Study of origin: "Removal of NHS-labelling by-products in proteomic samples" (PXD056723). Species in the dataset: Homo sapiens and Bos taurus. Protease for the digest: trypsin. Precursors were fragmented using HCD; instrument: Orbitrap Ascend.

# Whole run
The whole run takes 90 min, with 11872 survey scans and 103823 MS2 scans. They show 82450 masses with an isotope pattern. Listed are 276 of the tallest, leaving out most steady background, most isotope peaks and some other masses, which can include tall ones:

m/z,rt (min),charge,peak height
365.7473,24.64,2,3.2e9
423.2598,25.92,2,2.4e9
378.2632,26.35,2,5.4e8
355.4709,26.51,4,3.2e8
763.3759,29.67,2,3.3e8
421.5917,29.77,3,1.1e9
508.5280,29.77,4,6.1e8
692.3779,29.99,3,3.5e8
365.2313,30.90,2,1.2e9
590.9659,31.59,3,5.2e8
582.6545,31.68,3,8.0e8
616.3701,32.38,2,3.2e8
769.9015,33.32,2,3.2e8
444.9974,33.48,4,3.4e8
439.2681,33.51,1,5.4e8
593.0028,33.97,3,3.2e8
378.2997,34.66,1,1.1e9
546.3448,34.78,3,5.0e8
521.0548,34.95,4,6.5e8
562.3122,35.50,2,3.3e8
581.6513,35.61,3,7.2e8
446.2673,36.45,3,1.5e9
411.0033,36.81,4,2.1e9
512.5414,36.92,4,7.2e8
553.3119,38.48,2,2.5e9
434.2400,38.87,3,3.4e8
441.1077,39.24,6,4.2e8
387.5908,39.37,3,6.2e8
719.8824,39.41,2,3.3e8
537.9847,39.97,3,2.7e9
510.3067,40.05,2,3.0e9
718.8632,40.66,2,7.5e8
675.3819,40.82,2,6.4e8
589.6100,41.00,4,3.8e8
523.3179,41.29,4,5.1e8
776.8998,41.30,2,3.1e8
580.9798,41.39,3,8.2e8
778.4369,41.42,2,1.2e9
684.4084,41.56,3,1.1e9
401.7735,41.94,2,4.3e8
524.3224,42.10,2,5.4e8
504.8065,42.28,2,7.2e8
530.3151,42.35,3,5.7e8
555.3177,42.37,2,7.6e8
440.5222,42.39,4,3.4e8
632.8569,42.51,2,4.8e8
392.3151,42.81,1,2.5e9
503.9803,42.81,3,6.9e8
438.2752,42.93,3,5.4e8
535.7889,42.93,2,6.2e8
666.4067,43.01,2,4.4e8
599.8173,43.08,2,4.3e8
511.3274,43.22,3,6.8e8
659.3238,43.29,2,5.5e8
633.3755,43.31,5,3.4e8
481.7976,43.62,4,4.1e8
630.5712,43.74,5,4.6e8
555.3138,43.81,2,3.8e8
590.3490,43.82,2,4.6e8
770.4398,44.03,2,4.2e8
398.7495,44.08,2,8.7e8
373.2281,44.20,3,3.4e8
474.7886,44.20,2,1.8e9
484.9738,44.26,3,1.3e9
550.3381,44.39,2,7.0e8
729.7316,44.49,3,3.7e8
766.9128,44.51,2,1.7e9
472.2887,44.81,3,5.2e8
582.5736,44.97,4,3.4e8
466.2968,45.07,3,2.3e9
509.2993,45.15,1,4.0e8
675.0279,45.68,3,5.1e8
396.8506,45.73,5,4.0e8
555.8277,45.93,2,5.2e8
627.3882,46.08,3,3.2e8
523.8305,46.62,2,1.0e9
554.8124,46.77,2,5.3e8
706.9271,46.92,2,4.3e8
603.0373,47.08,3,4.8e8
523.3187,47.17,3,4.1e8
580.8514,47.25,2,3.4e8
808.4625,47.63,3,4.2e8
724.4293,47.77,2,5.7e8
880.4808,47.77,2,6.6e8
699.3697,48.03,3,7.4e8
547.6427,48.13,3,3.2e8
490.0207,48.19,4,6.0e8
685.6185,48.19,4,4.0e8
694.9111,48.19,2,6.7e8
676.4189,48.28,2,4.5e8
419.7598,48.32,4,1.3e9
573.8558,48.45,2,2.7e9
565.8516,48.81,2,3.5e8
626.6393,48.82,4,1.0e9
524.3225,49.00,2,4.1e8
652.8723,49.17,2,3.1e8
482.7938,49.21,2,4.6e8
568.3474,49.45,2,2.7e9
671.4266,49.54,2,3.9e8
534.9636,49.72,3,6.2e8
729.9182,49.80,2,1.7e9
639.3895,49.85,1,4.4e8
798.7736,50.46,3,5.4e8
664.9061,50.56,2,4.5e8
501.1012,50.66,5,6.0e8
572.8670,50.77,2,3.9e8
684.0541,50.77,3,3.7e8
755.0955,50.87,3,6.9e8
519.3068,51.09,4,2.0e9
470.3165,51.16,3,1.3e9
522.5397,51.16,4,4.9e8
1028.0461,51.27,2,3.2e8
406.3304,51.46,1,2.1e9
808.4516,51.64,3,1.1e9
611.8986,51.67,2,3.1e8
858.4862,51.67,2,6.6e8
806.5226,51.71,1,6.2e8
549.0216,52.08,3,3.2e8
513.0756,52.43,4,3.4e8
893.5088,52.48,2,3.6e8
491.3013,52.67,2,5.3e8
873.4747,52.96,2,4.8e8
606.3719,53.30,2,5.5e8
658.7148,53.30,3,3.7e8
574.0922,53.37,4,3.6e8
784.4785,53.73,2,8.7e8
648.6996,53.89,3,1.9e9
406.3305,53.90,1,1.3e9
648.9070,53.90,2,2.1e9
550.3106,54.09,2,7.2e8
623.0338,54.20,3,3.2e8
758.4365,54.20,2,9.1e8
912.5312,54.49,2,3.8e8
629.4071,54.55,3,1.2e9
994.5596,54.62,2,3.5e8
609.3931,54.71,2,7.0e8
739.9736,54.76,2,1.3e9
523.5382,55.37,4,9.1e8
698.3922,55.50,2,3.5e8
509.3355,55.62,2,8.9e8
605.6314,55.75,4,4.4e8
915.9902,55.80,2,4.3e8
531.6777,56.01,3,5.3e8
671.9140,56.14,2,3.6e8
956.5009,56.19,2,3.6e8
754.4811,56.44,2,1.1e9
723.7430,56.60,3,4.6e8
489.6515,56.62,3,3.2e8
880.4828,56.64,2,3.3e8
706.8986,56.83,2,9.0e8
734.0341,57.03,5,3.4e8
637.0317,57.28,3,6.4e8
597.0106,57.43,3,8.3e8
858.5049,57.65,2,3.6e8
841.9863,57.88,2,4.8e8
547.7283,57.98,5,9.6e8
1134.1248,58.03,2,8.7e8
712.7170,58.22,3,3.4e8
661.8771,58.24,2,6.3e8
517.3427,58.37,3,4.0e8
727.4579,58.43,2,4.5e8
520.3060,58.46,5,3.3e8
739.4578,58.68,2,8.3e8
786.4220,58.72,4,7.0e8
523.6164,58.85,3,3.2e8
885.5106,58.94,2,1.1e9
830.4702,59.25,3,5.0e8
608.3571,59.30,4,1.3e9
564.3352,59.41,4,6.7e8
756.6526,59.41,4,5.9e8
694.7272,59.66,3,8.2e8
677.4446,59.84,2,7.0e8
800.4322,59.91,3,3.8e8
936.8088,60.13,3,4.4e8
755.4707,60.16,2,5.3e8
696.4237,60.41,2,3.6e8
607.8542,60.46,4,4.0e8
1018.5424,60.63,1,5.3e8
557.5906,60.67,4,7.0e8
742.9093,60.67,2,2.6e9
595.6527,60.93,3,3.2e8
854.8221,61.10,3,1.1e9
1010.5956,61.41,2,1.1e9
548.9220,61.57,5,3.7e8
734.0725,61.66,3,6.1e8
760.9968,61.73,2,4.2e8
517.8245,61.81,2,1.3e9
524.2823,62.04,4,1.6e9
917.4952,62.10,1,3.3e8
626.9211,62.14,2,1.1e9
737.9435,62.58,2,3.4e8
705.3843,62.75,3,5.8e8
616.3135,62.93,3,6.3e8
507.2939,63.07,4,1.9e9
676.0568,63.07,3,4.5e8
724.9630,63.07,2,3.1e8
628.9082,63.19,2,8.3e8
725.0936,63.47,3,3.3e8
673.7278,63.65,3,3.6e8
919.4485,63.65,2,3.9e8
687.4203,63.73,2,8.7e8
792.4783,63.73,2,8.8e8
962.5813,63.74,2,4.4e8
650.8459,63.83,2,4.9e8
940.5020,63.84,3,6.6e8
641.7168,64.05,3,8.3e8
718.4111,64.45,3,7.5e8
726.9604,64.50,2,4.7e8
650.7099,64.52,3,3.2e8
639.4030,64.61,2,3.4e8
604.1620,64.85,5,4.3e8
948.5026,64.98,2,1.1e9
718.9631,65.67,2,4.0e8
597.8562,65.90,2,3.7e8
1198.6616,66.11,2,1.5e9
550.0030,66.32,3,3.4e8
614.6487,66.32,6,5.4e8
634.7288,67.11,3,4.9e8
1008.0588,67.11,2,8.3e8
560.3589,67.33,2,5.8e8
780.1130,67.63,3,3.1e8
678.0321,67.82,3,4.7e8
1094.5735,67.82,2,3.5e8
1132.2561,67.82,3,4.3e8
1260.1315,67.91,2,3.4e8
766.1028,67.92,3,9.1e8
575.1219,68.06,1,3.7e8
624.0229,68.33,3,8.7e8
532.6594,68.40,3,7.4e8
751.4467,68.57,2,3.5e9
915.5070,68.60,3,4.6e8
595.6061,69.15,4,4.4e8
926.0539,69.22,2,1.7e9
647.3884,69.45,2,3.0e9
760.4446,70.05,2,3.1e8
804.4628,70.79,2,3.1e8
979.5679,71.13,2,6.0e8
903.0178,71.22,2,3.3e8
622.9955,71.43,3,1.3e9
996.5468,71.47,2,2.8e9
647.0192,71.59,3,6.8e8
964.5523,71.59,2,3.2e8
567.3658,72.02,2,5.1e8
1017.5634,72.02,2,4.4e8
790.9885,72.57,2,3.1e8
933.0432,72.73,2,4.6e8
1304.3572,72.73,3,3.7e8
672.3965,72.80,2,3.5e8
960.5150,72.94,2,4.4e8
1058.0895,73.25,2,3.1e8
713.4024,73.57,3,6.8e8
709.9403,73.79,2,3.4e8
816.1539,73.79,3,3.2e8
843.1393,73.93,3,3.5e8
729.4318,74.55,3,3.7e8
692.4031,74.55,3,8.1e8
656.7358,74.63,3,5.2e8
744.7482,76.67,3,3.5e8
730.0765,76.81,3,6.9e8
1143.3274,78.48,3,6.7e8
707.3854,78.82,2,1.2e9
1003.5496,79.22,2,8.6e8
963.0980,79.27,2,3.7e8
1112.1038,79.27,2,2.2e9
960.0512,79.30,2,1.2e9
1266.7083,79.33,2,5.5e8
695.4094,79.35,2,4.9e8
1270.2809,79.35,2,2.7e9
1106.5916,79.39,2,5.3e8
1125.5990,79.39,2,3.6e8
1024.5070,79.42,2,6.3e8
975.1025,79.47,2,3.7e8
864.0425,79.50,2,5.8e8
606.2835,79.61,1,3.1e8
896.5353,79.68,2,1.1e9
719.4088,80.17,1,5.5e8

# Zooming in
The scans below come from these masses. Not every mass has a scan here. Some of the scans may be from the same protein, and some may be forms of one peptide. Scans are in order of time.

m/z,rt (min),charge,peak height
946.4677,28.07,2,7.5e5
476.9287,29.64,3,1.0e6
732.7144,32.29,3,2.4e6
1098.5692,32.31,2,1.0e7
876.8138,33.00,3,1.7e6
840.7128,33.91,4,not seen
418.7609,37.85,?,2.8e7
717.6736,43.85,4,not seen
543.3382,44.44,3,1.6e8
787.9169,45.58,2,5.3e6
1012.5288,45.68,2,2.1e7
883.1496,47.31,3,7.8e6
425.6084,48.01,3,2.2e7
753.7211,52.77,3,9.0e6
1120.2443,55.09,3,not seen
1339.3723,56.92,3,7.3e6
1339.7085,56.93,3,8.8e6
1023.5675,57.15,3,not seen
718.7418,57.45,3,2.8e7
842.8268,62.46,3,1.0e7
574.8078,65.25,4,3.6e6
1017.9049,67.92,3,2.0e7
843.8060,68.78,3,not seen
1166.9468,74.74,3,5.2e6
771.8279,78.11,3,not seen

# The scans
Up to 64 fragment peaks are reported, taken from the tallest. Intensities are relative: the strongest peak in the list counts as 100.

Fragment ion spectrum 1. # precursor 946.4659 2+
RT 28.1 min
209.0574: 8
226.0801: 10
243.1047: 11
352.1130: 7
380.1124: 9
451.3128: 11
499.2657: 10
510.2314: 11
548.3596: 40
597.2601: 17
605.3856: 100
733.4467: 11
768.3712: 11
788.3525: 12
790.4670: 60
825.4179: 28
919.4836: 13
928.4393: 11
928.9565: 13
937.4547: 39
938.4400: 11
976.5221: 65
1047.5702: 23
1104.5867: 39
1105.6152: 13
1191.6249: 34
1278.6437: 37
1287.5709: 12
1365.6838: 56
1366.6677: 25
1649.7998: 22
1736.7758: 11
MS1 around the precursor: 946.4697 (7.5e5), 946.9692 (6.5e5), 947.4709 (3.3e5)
Explained peaks: 226.0801 b(2)-NH3 | 243.1047 b(2) | 451.3128 y(1) | 510.2314 b(6)-NH3 | 548.3596 y(2) | 597.2601 b(7)-NH3 | 605.3856 y(3) | 733.4467 y(4) | 788.3525 b(9) | 790.4670 y(5) | 825.4179 y(16)++ | 937.4547 precursor-H2O++ | 976.5221 y(7) | 1047.5702 y(8) | 1104.5867 y(9) | 1191.6249 y(10) | 1278.6437 y(11) | 1287.5709 b(15) | 1365.6838 y(12) | 1649.7998 y(16)
Possible peptides:
- NQGGGLSSSGAGEGQGPK[TMTpro]	99%

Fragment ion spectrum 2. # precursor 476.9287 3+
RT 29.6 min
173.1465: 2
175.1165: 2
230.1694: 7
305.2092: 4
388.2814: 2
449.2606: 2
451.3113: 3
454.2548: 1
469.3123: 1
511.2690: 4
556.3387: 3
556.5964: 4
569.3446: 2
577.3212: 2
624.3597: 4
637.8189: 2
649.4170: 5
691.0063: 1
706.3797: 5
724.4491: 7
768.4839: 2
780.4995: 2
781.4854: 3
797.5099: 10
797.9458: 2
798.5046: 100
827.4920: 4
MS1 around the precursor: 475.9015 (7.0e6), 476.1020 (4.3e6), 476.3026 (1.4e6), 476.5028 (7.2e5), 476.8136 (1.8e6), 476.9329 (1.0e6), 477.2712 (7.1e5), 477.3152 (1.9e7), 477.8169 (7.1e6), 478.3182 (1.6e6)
Explained peaks: 175.1165 y(1) | 305.2092 tag ion | 449.2606 b(2) | 454.2548 y(4) | 511.2690 y(5) | 577.3212 b(3) | 624.3597 y(6) | 706.3797 b(4)
Possible peptides:
- [TMTpro]-GSQEVLGHAAR	90%

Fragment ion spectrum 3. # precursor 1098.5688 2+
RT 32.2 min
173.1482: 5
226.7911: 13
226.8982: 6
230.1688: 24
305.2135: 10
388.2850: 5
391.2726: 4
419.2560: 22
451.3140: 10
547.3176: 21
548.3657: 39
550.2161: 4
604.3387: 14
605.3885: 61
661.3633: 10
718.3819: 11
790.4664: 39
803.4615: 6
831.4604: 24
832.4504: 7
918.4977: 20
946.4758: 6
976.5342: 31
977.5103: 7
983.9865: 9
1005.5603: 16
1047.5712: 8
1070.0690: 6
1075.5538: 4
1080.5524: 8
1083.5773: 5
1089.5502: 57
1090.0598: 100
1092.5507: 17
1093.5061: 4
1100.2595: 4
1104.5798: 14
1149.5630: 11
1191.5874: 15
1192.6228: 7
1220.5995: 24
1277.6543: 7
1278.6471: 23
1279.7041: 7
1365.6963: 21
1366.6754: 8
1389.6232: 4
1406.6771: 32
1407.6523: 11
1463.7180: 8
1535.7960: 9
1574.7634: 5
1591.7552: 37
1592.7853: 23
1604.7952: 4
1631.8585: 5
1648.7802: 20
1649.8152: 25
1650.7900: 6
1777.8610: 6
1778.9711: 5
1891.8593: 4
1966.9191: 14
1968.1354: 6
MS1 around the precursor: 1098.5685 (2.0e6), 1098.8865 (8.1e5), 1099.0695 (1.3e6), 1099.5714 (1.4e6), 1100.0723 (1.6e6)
Against scan 1, the neutral mass is about 304.21 Da heavier. The peaks in common include that scan's y(3), y(5), y(7), y(8), y(9), y(11), y(12) and y(16). Shifted by that mass: scan 1's b(2) to 547.3176, b(9) to 1092.5507, b(15) to 1591.7552.
Explained peaks: 305.2135 tag ion | 419.2560 b(1) | 451.3140 y(1) | 547.3176 b(2) | 548.3657 y(2) | 604.3387 b(3) | 605.3885 y(3) | 661.3633 b(4) | 718.3819 b(5) | 790.4664 y(5) | 803.4615 a(6) | 831.4604 b(6) | 918.4977 b(7) | 976.5342 y(7) | 1047.5712 y(8) | 1075.5538 b(9)-NH3 | 1090.0598 precursor-NH3++ | 1092.5507 b(9) | 1104.5798 y(9) | 1149.5630 b(10) | 1192.6228 a(11) | 1220.5995 b(11) | 1277.6543 b(12) | 1278.6471 y(11) | 1365.6963 y(12) | 1406.6771 b(13) | 1463.7180 b(14) | 1535.7960 y(14) | 1574.7634 b(15)-NH3 | 1591.7552 b(15) | 1631.8585 y(16)-H2O | 1648.7802 b(16) | 1649.8152 y(16)
Possible peptides:
- [TMTpro]-NQGGGLSSSGAGEGQGPK[TMTpro]	99%

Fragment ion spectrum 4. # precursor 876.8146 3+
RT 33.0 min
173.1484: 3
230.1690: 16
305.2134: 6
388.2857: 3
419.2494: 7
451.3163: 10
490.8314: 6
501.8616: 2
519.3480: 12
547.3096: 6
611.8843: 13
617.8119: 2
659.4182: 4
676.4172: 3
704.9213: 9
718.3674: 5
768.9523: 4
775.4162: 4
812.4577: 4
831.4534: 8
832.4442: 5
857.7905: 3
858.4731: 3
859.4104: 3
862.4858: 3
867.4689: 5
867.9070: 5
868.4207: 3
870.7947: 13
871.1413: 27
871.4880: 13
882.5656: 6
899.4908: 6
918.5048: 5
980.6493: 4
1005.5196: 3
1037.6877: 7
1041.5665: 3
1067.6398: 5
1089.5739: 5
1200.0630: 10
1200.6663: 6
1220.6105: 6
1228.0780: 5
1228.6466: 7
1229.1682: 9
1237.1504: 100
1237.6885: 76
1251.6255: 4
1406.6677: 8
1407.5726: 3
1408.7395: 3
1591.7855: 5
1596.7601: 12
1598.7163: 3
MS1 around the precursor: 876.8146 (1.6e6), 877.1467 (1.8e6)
Against scan 3, the neutral mass is about 432.30 Da heavier. The peaks in common include that scan's b(2), b(5), b(6), b(7), b(11), b(13), b(15) and y(1). Shifted by that mass: scan 3's y(2) to 980.6493 (y(3) here), y(3) to 1037.6877 (y(4) here).
Explained peaks: 305.2134 tag ion | 419.2494 b(1) | 451.3163 y(1) | 490.8314 y(3)++ | 519.3480 y(4)++ | 547.3096 b(2) | 611.8843 y(6)++ | 676.4172 y(7)++ | 704.9213 y(8)++ | 718.3674 b(5) | 768.9523 y(10)++ | 812.4577 y(11)++ | 831.4534 b(6) | 870.7947 precursor-H2O+++ | 871.1413 precursor-NH3+++ | 899.4908 y(13)++ | 918.5048 b(7) | 980.6493 y(3) | 1005.5196 b(8) | 1037.6877 y(4) | 1041.5665 y(17)++ | 1089.5739 b(18)++ | 1220.6105 b(11) | 1406.6677 b(13) | 1591.7855 b(15)
Possible peptides:
- [TMTpro]-NQGGGLSSSGAGEGQGPK[TMTpro]K[TMTpro]	99%

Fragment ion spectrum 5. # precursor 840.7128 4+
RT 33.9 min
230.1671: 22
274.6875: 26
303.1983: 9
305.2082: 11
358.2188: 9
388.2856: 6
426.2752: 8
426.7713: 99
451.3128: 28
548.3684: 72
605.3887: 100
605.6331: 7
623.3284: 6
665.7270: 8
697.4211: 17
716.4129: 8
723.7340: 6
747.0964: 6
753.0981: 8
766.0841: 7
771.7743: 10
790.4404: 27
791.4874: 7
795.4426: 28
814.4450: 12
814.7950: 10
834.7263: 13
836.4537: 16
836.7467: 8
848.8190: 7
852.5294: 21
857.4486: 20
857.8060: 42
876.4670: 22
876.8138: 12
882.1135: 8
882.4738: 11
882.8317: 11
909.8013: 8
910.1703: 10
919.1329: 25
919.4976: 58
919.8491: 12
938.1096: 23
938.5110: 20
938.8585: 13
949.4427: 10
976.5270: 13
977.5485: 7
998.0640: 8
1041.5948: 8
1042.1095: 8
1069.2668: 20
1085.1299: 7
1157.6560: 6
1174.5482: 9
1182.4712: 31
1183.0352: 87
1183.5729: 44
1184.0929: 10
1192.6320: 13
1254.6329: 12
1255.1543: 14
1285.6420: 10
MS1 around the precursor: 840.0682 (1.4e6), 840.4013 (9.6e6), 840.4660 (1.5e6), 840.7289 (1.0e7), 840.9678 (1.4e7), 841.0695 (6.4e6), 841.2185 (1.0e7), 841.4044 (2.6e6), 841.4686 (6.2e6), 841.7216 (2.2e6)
Compared with scan 3, the neutral mass is about 1163.70 Da heavier. Shared peaks include that scan's y(1), y(2), y(3) and y(7).
Explained peaks: 274.6875 y(2)++ | 303.1983 y(3)++ | 426.7713 b(2)++ | 451.3128 y(1) | 548.3684 y(2) | 605.3887 y(3) | 665.7270 b(11)+++ | 716.4129 y(4)-NH3 | 771.7743 b(15)+++ | 795.4426 b(16)+++ | 814.4450 b(17)+++ | 836.4537 precursor-NH3++++ | 852.5294 b(2) | 876.4670 b(19)+++ | 919.4976 y(6) | 976.5270 y(7) | 1041.5948 b(12)++ | 1085.1299 b(13)++
Possible peptides:
- [TMTpro]-K[TMTpro]DPSK[TMTpro]NQGGGLSSSGAGEGQGPK[TMTpro]	99%

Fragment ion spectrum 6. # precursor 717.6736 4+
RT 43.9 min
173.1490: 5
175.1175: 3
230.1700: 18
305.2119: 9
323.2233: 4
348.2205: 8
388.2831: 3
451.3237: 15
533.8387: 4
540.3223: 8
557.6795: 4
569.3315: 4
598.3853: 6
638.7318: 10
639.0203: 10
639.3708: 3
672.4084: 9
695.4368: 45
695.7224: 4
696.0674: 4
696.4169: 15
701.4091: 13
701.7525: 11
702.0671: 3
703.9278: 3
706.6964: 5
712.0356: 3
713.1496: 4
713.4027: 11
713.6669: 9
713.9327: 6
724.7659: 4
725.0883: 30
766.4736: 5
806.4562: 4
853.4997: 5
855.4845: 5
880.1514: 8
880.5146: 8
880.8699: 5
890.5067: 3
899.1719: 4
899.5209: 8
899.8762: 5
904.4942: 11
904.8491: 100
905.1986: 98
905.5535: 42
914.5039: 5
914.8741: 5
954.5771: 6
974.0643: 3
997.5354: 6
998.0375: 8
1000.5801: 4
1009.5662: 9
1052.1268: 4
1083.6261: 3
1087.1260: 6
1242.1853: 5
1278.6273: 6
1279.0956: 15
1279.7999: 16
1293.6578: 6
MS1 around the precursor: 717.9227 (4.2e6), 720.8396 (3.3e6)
Explained peaks: 305.2119 tag ion | 348.2205 y(3)++ | 451.3237 y(1) | 533.8387 b(4)++ | 557.6795 b(7)+++ | 598.3853 y(2) | 672.4084 b(10)+++ | 695.4368 y(3) | 701.4091 b(11)+++ | 725.0883 b(12)+++ | 766.4736 y(4) | 806.4562 b(14)+++ | 853.4997 y(5) | 1087.1260 b(12)++
Possible peptides:
- [TMTpro]-TK[TMTpro]VEATK[TMTpro]NETSAPFK[TMTpro]	99%

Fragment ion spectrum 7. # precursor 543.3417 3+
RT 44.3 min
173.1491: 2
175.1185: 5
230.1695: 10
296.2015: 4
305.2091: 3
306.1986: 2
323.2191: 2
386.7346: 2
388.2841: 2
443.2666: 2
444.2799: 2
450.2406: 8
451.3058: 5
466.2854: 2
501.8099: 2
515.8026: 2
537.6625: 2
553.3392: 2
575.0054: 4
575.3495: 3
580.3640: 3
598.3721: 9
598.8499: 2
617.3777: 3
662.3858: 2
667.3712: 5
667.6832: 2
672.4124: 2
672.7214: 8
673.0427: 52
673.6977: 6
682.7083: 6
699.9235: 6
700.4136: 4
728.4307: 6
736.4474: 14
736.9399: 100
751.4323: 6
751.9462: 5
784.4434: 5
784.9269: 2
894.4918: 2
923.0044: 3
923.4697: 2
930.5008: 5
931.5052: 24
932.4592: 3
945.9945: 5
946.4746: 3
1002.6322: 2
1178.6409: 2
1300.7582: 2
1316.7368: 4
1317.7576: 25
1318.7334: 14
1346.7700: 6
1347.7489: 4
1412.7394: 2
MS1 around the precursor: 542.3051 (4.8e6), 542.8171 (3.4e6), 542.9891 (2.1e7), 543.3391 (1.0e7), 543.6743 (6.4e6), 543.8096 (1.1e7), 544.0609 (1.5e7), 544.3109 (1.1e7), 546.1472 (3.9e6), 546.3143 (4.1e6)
Explained peaks: none
Possible peptides: no peptide assigned

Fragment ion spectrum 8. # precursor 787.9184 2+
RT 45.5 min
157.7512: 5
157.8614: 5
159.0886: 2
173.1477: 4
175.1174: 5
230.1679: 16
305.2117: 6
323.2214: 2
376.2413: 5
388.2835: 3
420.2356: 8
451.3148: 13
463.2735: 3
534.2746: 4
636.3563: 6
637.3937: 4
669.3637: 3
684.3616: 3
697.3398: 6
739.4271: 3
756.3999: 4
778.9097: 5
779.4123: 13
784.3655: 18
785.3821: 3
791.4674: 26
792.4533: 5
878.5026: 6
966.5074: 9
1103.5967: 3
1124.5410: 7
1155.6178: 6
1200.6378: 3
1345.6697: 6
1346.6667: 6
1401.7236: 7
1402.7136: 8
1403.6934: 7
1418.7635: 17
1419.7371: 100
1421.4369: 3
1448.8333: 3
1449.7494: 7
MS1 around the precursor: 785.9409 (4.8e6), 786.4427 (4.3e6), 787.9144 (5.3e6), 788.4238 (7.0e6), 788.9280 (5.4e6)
Explained peaks: 159.0886 imm(W) | 305.2117 tag ion | 420.2356 b(1) | 451.3148 y(1) | 534.2746 b(2) | 637.3937 y(2) | 669.3637 a(3) | 697.3398 b(3) | 778.9097 precursor-H2O++ | 779.4123 precursor-NH3++ | 784.3655 b(4) | 791.4674 y(4) | 878.5026 y(5) | 1124.5410 b(7) | 1155.6178 y(7)
Possible peptides:
- [TMTpro]-DNYSPGWK[TMTpro]	99%

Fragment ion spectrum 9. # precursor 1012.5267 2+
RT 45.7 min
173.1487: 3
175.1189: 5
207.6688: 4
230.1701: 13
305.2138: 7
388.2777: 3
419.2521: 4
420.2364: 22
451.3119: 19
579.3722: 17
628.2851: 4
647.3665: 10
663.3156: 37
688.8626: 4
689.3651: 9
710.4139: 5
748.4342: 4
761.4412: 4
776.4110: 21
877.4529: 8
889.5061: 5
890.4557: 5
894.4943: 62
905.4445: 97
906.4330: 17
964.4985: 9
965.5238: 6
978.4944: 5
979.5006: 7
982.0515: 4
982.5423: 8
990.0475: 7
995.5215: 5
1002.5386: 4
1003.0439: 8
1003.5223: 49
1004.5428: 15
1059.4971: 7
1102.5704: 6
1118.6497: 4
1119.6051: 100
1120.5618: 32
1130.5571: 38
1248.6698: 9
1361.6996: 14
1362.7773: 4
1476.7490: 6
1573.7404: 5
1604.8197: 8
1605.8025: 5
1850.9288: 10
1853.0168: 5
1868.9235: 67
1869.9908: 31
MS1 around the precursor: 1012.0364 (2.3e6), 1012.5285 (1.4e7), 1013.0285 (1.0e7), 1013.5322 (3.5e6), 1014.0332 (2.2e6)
Explained peaks: 305.2138 tag ion | 420.2364 b(1) | 451.3119 y(1) | 579.3722 y(3) | 663.3156 b(3) | 710.4139 y(4) | 776.4110 b(4) | 877.4529 y(6)-NH3 | 894.4943 y(6) | 905.4445 b(5) | 965.5238 y(7) | 1003.5223 precursor-H2O++ | 1004.5428 y(8)-H2O | 1059.4971 b(7) | 1102.5704 y(9)-NH3 | 1119.6051 y(9) | 1130.5571 b(8) | 1248.6698 y(10) | 1476.7490 y(12) | 1573.7404 b(13) | 1604.8197 y(13)
Possible peptides:
- [TMTpro]-DQDLEPGAPSMGAK[TMTpro]	99%

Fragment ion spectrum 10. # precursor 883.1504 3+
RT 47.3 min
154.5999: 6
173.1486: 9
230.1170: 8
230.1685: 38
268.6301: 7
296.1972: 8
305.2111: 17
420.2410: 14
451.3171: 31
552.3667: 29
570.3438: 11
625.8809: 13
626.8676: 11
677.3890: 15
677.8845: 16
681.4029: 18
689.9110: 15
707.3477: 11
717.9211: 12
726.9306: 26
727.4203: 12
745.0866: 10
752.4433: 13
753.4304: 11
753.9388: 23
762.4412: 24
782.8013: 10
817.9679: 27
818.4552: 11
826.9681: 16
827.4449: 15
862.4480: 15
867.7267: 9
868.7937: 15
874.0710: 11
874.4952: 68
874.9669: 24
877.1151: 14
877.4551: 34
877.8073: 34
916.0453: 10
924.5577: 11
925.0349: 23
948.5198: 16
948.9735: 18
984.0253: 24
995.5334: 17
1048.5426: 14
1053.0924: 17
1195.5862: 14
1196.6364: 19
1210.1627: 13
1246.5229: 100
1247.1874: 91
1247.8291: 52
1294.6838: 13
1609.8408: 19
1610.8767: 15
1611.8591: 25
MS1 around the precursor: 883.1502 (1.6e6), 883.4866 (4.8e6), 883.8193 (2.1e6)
Explained peaks: 305.2111 tag ion | 420.2410 b(1) | 451.3171 y(1) | 552.3667 y(2) | 626.8676 b(6)++ | 677.3890 b(7)++ | 677.8845 b(7)++ isotope | 681.4029 y(3) | 707.3477 b(4) | 717.9211 b(8)-H2O++ | 726.9306 b(8)++ | 752.4433 y(4) | 753.4304 b(9)-H2O++ | 753.9388 b(9)-NH3++ | 762.4412 b(9)++ | 817.9679 b(10)-H2O++ | 818.4552 b(10)-NH3++ | 826.9681 b(10)++ | 874.9669 b(11)-H2O++ | 948.5198 b(12)++ | 984.0253 b(13)++ | 995.5334 y(6) | 1048.5426 b(14)++ | 1195.5862 y(8) | 1294.6838 y(9)
Possible peptides:
- [TMTpro]-DTGEK[TMTpro]LTVAENEAETK[TMTpro]	99%

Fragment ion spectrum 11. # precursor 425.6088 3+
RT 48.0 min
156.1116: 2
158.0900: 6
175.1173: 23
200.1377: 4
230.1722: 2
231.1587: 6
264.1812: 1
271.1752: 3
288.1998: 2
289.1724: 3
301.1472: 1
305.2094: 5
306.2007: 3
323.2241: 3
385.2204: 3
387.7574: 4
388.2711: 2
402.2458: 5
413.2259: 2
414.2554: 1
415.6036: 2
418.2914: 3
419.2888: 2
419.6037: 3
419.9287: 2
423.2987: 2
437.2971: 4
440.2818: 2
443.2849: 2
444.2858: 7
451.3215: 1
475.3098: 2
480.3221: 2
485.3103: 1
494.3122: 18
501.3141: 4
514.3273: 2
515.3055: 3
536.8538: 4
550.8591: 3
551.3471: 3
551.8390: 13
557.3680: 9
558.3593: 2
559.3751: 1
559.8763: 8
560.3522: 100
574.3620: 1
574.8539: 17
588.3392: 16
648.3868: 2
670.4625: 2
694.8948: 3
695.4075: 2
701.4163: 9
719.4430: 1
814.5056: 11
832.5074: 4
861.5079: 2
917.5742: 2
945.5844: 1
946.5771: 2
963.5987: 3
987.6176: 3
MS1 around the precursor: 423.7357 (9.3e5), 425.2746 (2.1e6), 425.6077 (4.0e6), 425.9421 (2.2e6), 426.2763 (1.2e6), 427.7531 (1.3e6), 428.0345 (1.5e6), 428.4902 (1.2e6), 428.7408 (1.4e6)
Explained peaks: 158.0900 y(1)-NH3 | 175.1173 y(1) | 231.1587 b(1)++ | 271.1752 y(2)-NH3 | 288.1998 y(2) | 301.1472 internal SVN | 305.2094 tag ion | 385.2204 y(3)-NH3 | 387.7574 b(4)++ | 402.2458 y(3) | 419.6037 precursor-H2O+++ | 419.9287 precursor-NH3+++ | 437.2971 b(5)++ | 485.3103 b(6)-H2O++ | 494.3122 b(6)++ | 501.3141 y(4) | 550.8591 b(7)++ | 557.3680 b(2)-NH3 | 588.3392 y(5) | 701.4163 y(6) | 814.5056 y(7) | 987.6176 b(6)
Possible peptides:
- [TMTpro]-RLLSVNIR	99%

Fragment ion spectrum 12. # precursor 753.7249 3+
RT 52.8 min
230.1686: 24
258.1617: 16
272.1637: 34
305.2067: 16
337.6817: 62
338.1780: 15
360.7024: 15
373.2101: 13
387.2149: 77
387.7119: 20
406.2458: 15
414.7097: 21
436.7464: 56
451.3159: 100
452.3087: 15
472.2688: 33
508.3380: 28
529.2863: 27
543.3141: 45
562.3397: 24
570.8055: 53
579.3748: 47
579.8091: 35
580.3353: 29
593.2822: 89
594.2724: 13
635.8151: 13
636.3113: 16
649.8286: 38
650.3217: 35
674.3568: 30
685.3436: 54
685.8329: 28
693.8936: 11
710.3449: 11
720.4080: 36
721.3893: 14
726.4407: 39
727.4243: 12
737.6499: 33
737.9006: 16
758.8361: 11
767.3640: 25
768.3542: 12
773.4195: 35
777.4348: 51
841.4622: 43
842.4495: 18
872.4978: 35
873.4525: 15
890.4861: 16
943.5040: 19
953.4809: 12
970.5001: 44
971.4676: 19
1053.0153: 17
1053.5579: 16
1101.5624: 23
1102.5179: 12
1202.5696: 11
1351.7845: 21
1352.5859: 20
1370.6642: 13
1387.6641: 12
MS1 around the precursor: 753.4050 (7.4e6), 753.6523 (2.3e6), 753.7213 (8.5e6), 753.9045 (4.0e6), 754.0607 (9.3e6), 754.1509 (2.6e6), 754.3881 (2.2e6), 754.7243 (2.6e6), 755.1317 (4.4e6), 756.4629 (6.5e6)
Explained peaks: 272.1637 b(2)++ | 337.6817 b(3)++ | 387.2149 b(4)++ | 436.7464 b(5)++ | 451.3159 y(1) | 472.2688 b(6)++ | 529.2863 b(7)++ | 543.3141 b(2) | 562.3397 y(2)-NH3 | 570.8055 b(8)-H2O++ | 579.3748 y(2) | 579.8091 b(8)++ | 593.2822 y(7)-NH3++ | 649.8286 y(8)-H2O++ | 650.3217 y(8)-NH3++ | 674.3568 b(3) | 685.3436 y(9)-H2O++ | 685.8329 y(9)-NH3++ | 726.4407 y(3) | 758.8361 b(11)-NH3++ | 767.3640 b(11)++ | 773.4195 b(4) | 841.4622 y(4) | 872.4978 b(5) | 953.4809 y(5)-NH3 | 970.5001 y(5) | 1101.5624 y(6) | 1202.5696 y(7) | 1370.6642 y(9)-NH3 | 1387.6641 y(9)
Possible peptides:
- [TMTpro]-THMVVANTMEDFQK[TMTpro]	99%

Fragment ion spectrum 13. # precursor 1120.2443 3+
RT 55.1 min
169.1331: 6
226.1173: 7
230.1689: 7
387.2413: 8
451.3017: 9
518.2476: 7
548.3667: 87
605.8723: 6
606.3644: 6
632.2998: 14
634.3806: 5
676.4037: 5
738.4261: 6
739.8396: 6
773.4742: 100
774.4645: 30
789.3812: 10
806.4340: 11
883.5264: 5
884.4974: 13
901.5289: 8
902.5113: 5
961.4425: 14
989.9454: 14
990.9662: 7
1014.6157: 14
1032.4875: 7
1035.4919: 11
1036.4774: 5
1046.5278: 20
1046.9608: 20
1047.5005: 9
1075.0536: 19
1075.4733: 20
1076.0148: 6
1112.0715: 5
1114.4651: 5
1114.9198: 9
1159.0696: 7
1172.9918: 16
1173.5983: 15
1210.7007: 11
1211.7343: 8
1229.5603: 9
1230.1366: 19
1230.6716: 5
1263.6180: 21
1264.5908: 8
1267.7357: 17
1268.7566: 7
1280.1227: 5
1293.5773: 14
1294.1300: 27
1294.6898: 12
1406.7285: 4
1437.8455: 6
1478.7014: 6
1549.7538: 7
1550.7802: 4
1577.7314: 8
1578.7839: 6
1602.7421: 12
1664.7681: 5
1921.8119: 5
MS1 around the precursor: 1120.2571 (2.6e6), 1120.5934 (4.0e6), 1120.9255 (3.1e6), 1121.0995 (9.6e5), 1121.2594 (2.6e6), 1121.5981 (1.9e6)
Explained peaks: 226.1173 internal QP | 387.2413 y(4)++ | 518.2476 b(6)++ | 548.3667 y(2) | 605.8723 y(8)++ | 632.2998 b(8)++ | 634.3806 y(9)++ | 739.8396 b(10)++ | 773.4742 y(4) | 789.3812 b(11)++ | 806.4340 b(4) | 884.4974 y(5)-NH3 | 901.5289 y(5) | 961.4425 b(14)++ | 989.9454 b(15)++ | 1014.6157 y(6) | 1035.4919 b(6) | 1263.6180 b(8) | 1267.7357 y(9) | 1437.8455 y(11) | 1478.7014 b(10) | 1549.7538 a(11) | 1577.7314 b(11) | 1664.7681 b(12)
Possible peptides:
- [TMTpro]-TREDNDLDSQVSQEGLGPVLQPQPK[TMTpro]	90%

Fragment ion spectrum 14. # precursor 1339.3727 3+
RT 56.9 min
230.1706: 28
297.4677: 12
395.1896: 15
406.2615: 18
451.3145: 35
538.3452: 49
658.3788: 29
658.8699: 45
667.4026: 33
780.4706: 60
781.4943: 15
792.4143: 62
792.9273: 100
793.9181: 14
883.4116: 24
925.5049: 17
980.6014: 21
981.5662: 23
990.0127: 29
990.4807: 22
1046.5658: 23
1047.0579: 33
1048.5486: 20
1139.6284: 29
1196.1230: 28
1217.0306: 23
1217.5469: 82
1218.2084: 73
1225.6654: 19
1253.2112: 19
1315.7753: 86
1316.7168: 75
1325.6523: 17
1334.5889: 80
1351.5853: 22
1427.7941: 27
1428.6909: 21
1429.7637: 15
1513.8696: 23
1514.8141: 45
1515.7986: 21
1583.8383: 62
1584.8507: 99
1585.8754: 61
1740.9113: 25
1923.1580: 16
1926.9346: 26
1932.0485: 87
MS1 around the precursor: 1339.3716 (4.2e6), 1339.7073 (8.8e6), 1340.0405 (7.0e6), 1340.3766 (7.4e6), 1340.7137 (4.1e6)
Explained peaks: 395.1896 internal PPAE | 406.2615 b(1) | 451.3145 y(1) | 538.3452 y(2) | 658.3788 b(6)++ | 667.4026 y(3) | 780.4706 y(4) | 980.6014 y(6) | 1225.6654 y(9) | 1315.7753 b(6) | 1583.8383 b(9) | 1584.8507 b(9) isotope | 1740.9113 y(14)
Possible peptides:
- [TMTpro]-TGQEYK[TMTpro]PGNPPAEIGQNISSNSSASILESK[TMTpro]	90%

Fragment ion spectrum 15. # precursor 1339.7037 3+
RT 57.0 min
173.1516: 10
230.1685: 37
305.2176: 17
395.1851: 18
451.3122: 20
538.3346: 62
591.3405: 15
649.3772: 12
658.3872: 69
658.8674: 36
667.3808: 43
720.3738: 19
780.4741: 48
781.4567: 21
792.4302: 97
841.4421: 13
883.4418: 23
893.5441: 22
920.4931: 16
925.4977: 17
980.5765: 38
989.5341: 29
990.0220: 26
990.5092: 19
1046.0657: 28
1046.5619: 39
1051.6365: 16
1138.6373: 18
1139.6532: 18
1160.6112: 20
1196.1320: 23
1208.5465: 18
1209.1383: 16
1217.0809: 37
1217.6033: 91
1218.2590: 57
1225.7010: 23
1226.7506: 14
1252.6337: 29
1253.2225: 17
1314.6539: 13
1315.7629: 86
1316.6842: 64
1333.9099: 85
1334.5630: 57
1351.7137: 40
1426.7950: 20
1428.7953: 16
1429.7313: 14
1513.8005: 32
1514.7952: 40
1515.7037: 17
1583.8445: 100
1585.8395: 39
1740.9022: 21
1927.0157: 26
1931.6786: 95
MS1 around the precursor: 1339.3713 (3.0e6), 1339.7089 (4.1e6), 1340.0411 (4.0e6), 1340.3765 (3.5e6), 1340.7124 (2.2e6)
Explained peaks: 451.3122 y(1) | 591.3405 b(3) | 649.3772 y(3)-H2O | 658.3872 b(6)++ | 667.3808 y(3) | 720.3738 b(4) | 780.4741 y(4) | 792.4302 b(9)++ | 883.4418 b(5) | 893.5441 y(5) | 980.5765 y(6) | 989.5341 b(13)++ | 1046.0657 b(14)++ | 1046.5619 b(14)++ isotope | 1051.6365 y(7) | 1138.6373 y(8) | 1225.7010 y(9) | 1315.7629 b(6) | 1426.7950 y(11) | 1513.8005 y(12) | 1514.7952 y(12) isotope | 1583.8445 b(9) | 1740.9022 y(14)
Possible peptides:
- [TMTpro]-TGQEYK[TMTpro]PGNPPAEIGQNISSNSSASILESK[TMTpro] isolated at M+1	30%
- [TMTpro]-TGQEYK[TMTpro]PGN[Deamidated]PPAEIGQNISSNSSASILESK[TMTpro]	10%
- [TMTpro]-TGQEYK[TMTpro]PGNPPAEIGQN[Deamidated]ISSNSSASILESK[TMTpro]	10%
- [TMTpro]-TGQEYK[TMTpro]PGNPPAEIGQ[Deamidated]NISSNSSASILESK[TMTpro]	5%
- none of these	45%

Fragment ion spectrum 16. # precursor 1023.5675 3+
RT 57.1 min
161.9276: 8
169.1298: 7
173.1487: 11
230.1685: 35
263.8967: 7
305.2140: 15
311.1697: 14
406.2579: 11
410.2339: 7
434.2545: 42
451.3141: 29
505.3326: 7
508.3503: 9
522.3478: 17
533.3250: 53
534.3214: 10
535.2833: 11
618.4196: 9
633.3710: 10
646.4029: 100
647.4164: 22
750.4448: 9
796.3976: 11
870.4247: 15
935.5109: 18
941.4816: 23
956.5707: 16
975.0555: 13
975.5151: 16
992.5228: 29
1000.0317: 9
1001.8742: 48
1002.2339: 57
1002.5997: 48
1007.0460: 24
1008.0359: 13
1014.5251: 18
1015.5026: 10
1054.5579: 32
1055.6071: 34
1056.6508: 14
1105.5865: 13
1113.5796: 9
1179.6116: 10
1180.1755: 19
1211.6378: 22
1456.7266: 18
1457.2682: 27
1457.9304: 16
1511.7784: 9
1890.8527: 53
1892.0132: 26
Explained peaks: 305.2140 tag ion | 311.1697 internal PVN | 406.2579 a(1) | 410.2339 internal PVNV | 434.2545 b(1) | 451.3141 y(1) | 505.3326 a(2) | 522.3478 y(2) | 533.3250 b(2) | 618.4196 a(3) | 646.4029 b(3) | 956.5707 b(6) | 1007.0460 y(12)++ | 1113.5796 y(14)++ | 1211.6378 y(16)++
Possible peptides:
- [TMTpro]-EVIPVNVPEAQEEM[Oxidation]K[TMTpro]EVAK[TMTpro] isolated at M+1	90%

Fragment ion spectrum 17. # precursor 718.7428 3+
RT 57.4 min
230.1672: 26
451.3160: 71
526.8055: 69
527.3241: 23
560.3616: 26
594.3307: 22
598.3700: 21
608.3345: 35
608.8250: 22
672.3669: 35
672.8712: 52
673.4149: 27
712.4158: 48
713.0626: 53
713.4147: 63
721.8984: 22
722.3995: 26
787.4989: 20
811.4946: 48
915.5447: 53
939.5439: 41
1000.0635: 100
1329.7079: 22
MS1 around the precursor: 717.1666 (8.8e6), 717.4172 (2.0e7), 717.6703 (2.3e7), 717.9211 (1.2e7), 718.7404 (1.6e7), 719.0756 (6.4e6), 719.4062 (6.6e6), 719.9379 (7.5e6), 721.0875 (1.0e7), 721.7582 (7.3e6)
Explained peaks: 451.3160 y(1) | 526.8055 b(7)++ | 560.3616 b(3) | 598.3700 y(2) | 608.3345 b(8)++ | 672.3669 b(9)++ | 672.8712 b(9)++ isotope | 712.4158 y(3) | 713.0626 precursor-NH3+++ | 721.8984 b(10)++ | 722.3995 b(10)++ isotope | 787.4989 b(5) | 811.4946 y(4) | 915.5447 b(6) | 939.5439 y(5)
Possible peptides:
- [TMTpro]-AALLNQHYQVNFK[TMTpro]	99%

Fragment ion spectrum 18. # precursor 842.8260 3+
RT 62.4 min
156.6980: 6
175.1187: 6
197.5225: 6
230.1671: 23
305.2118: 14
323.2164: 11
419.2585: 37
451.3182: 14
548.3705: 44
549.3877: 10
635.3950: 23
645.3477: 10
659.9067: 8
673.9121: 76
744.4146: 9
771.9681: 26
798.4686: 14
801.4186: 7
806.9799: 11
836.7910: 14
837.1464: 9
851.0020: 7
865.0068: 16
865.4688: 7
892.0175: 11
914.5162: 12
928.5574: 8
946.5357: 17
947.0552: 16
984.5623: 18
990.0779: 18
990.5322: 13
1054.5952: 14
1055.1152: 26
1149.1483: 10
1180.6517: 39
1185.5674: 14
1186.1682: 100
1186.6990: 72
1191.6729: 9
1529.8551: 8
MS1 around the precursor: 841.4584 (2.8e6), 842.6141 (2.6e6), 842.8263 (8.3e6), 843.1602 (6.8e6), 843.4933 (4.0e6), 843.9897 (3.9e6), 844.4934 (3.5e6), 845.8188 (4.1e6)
Explained peaks: 305.2118 tag ion | 419.2585 b(1) | 451.3182 y(1) | 548.3705 y(2) | 635.3950 y(3) | 645.3477 b(3) | 673.9121 b(7)++ | 744.4146 b(4) | 771.9681 b(9)++ | 798.4686 y(4) | 806.9799 y(8)++ | 837.1464 precursor-NH3+++ | 865.0068 b(10)++ | 892.0175 y(10)++ | 914.5162 b(6) | 946.5357 b(11)++ | 984.5623 y(5) | 990.0779 b(12)++ | 1054.5952 y(13)++ | 1180.6517 y(7)
Possible peptides:
- [TMTpro]-NPEVGLK[TMTpro]PVWYSPK[TMTpro]	99%

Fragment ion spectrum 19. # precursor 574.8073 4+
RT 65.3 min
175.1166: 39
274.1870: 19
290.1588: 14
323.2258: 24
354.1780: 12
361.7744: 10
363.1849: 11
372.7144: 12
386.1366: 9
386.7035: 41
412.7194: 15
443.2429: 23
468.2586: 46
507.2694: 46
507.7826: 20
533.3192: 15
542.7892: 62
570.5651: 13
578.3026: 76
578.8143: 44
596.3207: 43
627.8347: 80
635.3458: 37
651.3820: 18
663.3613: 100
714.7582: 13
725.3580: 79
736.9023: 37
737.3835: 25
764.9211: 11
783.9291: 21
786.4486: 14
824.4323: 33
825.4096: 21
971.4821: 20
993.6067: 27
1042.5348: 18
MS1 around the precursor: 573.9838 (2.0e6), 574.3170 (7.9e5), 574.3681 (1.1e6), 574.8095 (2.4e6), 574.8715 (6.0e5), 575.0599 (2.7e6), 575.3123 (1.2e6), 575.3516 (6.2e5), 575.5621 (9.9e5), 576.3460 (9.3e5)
Explained peaks: 175.1166 y(1) | 274.1870 y(2) | 290.1588 y(5)-NH3++ | 354.1780 y(6)-H2O++ | 363.1849 y(6)++ | 386.7035 b(4)++ | 412.7194 y(7)++ | 443.2429 b(5)++ | 468.2586 y(4) | 507.2694 b(6)++ | 542.7892 b(7)++ | 570.5651 precursor-NH3++++ | 578.3026 b(8)++ | 596.3207 y(5) | 627.8347 b(9)++ | 635.3458 b(3) | 663.3613 b(10)++ | 725.3580 y(6) | 736.9023 b(11)++ | 786.4486 b(12)++ | 824.4323 y(7) | 971.4821 y(8) | 1042.5348 y(9)
Possible peptides:
- [TMTpro]-MAQHLQAAVAFVEQGHVR	99%

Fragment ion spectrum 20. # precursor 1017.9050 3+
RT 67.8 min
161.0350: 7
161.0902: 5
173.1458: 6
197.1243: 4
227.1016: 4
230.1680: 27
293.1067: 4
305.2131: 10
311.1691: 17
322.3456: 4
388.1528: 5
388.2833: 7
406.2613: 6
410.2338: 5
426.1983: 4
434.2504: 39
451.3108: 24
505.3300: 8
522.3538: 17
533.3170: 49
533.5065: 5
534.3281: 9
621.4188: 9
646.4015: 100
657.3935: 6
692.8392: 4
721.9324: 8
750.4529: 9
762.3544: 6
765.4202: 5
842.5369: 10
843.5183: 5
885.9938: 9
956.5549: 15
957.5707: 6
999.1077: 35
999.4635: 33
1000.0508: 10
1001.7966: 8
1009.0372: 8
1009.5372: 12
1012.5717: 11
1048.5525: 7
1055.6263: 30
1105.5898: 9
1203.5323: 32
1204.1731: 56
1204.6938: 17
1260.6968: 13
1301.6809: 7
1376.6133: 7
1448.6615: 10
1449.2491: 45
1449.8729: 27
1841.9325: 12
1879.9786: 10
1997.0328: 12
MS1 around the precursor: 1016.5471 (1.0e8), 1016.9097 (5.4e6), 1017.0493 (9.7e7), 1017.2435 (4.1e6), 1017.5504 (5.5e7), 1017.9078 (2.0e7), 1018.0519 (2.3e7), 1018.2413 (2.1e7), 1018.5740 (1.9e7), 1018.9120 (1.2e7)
Explained peaks: 305.2131 tag ion | 311.1691 internal PVN | 406.2613 a(1) | 410.2338 internal PVNV | 434.2504 b(1) | 451.3108 y(1) | 505.3300 a(2) | 522.3538 y(2) | 533.3170 b(2) | 621.4188 y(3) | 646.4015 b(3) | 657.3935 y(6)++ | 721.9324 y(7)++ | 750.4529 y(4) | 842.5369 b(5) | 885.9938 y(10)++ | 956.5549 b(6) | 1048.5525 y(13)++ | 1055.6263 b(7) | 1105.5898 y(14)++ | 1997.0328 y(12)
Possible peptides:
- [TMTpro]-EVIPVNVPEAQEEMK[TMTpro]EVAK[TMTpro]	99%

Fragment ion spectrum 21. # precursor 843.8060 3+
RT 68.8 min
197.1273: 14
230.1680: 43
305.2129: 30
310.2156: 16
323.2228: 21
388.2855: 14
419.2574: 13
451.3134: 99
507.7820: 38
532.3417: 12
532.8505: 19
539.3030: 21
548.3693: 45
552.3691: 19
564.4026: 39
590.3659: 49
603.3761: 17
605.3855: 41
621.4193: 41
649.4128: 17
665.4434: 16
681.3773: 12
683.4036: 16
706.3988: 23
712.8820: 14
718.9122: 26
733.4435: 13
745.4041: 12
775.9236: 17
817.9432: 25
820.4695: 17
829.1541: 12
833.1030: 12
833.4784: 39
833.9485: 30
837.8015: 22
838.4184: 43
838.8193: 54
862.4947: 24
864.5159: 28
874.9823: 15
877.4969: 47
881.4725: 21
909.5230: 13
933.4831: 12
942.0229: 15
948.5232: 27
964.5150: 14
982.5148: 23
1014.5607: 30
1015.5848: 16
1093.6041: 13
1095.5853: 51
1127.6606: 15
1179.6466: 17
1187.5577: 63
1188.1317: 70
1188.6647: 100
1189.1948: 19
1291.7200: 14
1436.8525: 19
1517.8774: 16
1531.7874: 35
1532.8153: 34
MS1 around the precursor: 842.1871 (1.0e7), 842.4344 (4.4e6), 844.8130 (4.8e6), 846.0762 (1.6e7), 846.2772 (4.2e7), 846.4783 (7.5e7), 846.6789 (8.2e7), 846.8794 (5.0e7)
Explained peaks: 305.2129 tag ion | 419.2574 b(1) | 451.3134 y(1) | 532.3417 b(2) | 706.3988 y(4)-H2O | 820.4695 y(5)-NH3 | 837.8015 precursor-H2O+++ | 877.4969 y(6)-NH3 | 881.4725 b(5) | 942.0229 y(12)++
Possible peptides:
- [TMTpro]-NLDFSK[TMTpro]GHQGITGDK[TMTpro]	40%
- none of these	60%

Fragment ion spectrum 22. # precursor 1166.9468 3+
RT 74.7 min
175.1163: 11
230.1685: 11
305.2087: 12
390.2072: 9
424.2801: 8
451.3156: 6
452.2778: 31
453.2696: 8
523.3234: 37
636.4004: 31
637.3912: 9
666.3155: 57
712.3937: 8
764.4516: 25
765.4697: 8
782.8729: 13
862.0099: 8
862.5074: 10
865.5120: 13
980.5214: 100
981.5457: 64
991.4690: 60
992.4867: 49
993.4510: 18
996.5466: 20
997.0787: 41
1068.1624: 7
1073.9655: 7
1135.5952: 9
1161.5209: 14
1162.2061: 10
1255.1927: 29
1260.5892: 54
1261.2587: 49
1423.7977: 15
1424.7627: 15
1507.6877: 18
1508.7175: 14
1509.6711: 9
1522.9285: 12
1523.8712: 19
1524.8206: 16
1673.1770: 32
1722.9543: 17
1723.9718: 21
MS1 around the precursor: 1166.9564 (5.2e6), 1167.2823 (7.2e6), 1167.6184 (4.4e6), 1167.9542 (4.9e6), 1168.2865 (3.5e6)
Explained peaks: 175.1163 y(1) | 390.2072 y(3) | 424.2801 a(1) | 452.2778 b(1) | 523.3234 b(2) | 636.4004 b(3) | 666.3155 y(5) | 712.3937 y(9)++ | 764.4516 b(4) | 865.5120 b(5) | 980.5214 b(6) | 991.4690 y(8) | 1423.7977 y(9) | 1722.9543 y(12) | 1723.9718 y(12) isotope
Possible peptides:
- [TMTpro]-FAIQTDPNSNDGLVTVVK[TMTpro]PIDFETNR	90%

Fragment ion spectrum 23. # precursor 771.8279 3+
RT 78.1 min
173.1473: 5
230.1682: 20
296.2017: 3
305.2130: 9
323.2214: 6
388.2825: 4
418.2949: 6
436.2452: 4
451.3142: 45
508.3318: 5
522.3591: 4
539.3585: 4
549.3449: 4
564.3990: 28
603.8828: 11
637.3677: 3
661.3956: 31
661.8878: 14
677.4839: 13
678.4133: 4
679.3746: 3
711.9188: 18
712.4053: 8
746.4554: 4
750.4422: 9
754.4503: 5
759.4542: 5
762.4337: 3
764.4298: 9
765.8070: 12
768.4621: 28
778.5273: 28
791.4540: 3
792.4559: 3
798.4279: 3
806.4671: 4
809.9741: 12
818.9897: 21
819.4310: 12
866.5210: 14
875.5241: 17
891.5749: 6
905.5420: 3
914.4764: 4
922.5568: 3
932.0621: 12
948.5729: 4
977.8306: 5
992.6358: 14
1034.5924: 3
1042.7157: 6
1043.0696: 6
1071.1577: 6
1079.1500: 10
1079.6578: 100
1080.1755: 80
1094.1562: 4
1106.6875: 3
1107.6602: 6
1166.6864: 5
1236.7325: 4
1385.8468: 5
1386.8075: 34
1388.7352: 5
Explained peaks: 305.2130 tag ion | 418.2949 b(1) | 451.3142 y(1) | 539.3585 b(4)++ | 564.3990 y(2) | 603.8828 b(5)++ | 661.3956 b(6)++ | 677.4839 y(3) | 711.9188 b(7)++ | 759.4542 b(8)-H2O++ | 765.8070 precursor-H2O+++ | 768.4621 b(8)++ | 778.5273 y(4) | 809.9741 b(9)-H2O++ | 818.9897 b(9)++ | 866.5210 b(10)-H2O++ | 875.5241 b(10)++ | 932.0621 b(11)++ | 948.5729 y(11)++ | 1236.7325 y(8)
Possible peptides:
- [TMTpro]-LNK[TMTpro]LEDTITLIK[TMTpro]	90%

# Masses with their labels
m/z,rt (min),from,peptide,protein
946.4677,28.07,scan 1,NQGGGLSSSGAGEGQGPK[TMTpro],EPRS1
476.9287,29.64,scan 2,[TMTpro]-GSQEVLGHAAR,RFT1
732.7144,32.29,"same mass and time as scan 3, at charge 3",[TMTpro]-NQGGGLSSSGAGEGQGPK[TMTpro],EPRS1
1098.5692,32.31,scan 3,[TMTpro]-NQGGGLSSSGAGEGQGPK[TMTpro],EPRS1
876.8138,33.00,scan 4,[TMTpro]-NQGGGLSSSGAGEGQGPK[TMTpro]K[TMTpro],EPRS1
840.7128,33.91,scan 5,[TMTpro]-K[TMTpro]DPSK[TMTpro]NQGGGLSSSGAGEGQGPK[TMTpro],EPRS1
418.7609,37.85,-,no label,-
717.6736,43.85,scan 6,[TMTpro]-TK[TMTpro]VEATK[TMTpro]NETSAPFK[TMTpro],EPRS1
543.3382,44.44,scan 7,no label,-
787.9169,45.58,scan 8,[TMTpro]-DNYSPGWK[TMTpro],EPRS1
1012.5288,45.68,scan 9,[TMTpro]-DQDLEPGAPSMGAK[TMTpro],EPRS1
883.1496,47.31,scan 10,[TMTpro]-DTGEK[TMTpro]LTVAENEAETK[TMTpro],EPRS1
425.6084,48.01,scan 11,[TMTpro]-RLLSVNIR,EPRS1
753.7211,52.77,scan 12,[TMTpro]-THMVVANTMEDFQK[TMTpro],EPRS1
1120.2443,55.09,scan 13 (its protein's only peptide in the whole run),[TMTpro]-TREDNDLDSQVSQEGLGPVLQPQPK[TMTpro],HAX1 (rests on one peptide)
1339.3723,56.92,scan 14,[TMTpro]-TGQEYK[TMTpro]PGNPPAEIGQNISSNSSASILESK[TMTpro],EPRS1
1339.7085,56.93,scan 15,[TMTpro]-TGQEYK[TMTpro]PGNPPAEIGQNISSNSSASILESK[TMTpro] isolated at M+1 (only a guess),"EPRS1, if the peptide is right"
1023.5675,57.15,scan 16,[TMTpro]-EVIPVNVPEAQEEM[Oxidation]K[TMTpro]EVAK[TMTpro] isolated at M+1,EPRS1
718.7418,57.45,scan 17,[TMTpro]-AALLNQHYQVNFK[TMTpro],EPRS1
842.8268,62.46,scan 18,[TMTpro]-NPEVGLK[TMTpro]PVWYSPK[TMTpro],EPRS1
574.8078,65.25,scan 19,[TMTpro]-MAQHLQAAVAFVEQGHVR,IMP3
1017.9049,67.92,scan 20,[TMTpro]-EVIPVNVPEAQEEMK[TMTpro]EVAK[TMTpro],EPRS1
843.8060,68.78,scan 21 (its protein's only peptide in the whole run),[TMTpro]-NLDFSK[TMTpro]GHQGITGDK[TMTpro] (only a guess),"SMG7, if the peptide is right (rests on one peptide)"
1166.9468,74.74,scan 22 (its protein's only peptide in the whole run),[TMTpro]-FAIQTDPNSNDGLVTVVK[TMTpro]PIDFETNR,CDH2 (rests on one peptide)
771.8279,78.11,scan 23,[TMTpro]-LNK[TMTpro]LEDTITLIK[TMTpro],PRMT3

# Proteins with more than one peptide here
- Scans 1, 3, 4, 5, 6, 8, 9, 10, 11, 12, 14, 16, 17, 18 and 20: 13 peptides of Bifunctional glutamate/proline--tRNA ligase (EPRS1, P07814). These scans cover residues 217-229, 514-532, 536-549, 719-733, 795-824, 987-1010, 1333-1340, 1347-1354, 1385-1400, 1422-1435 and 1464-1477 of its 1512 residues. Scan 15 may belong here too.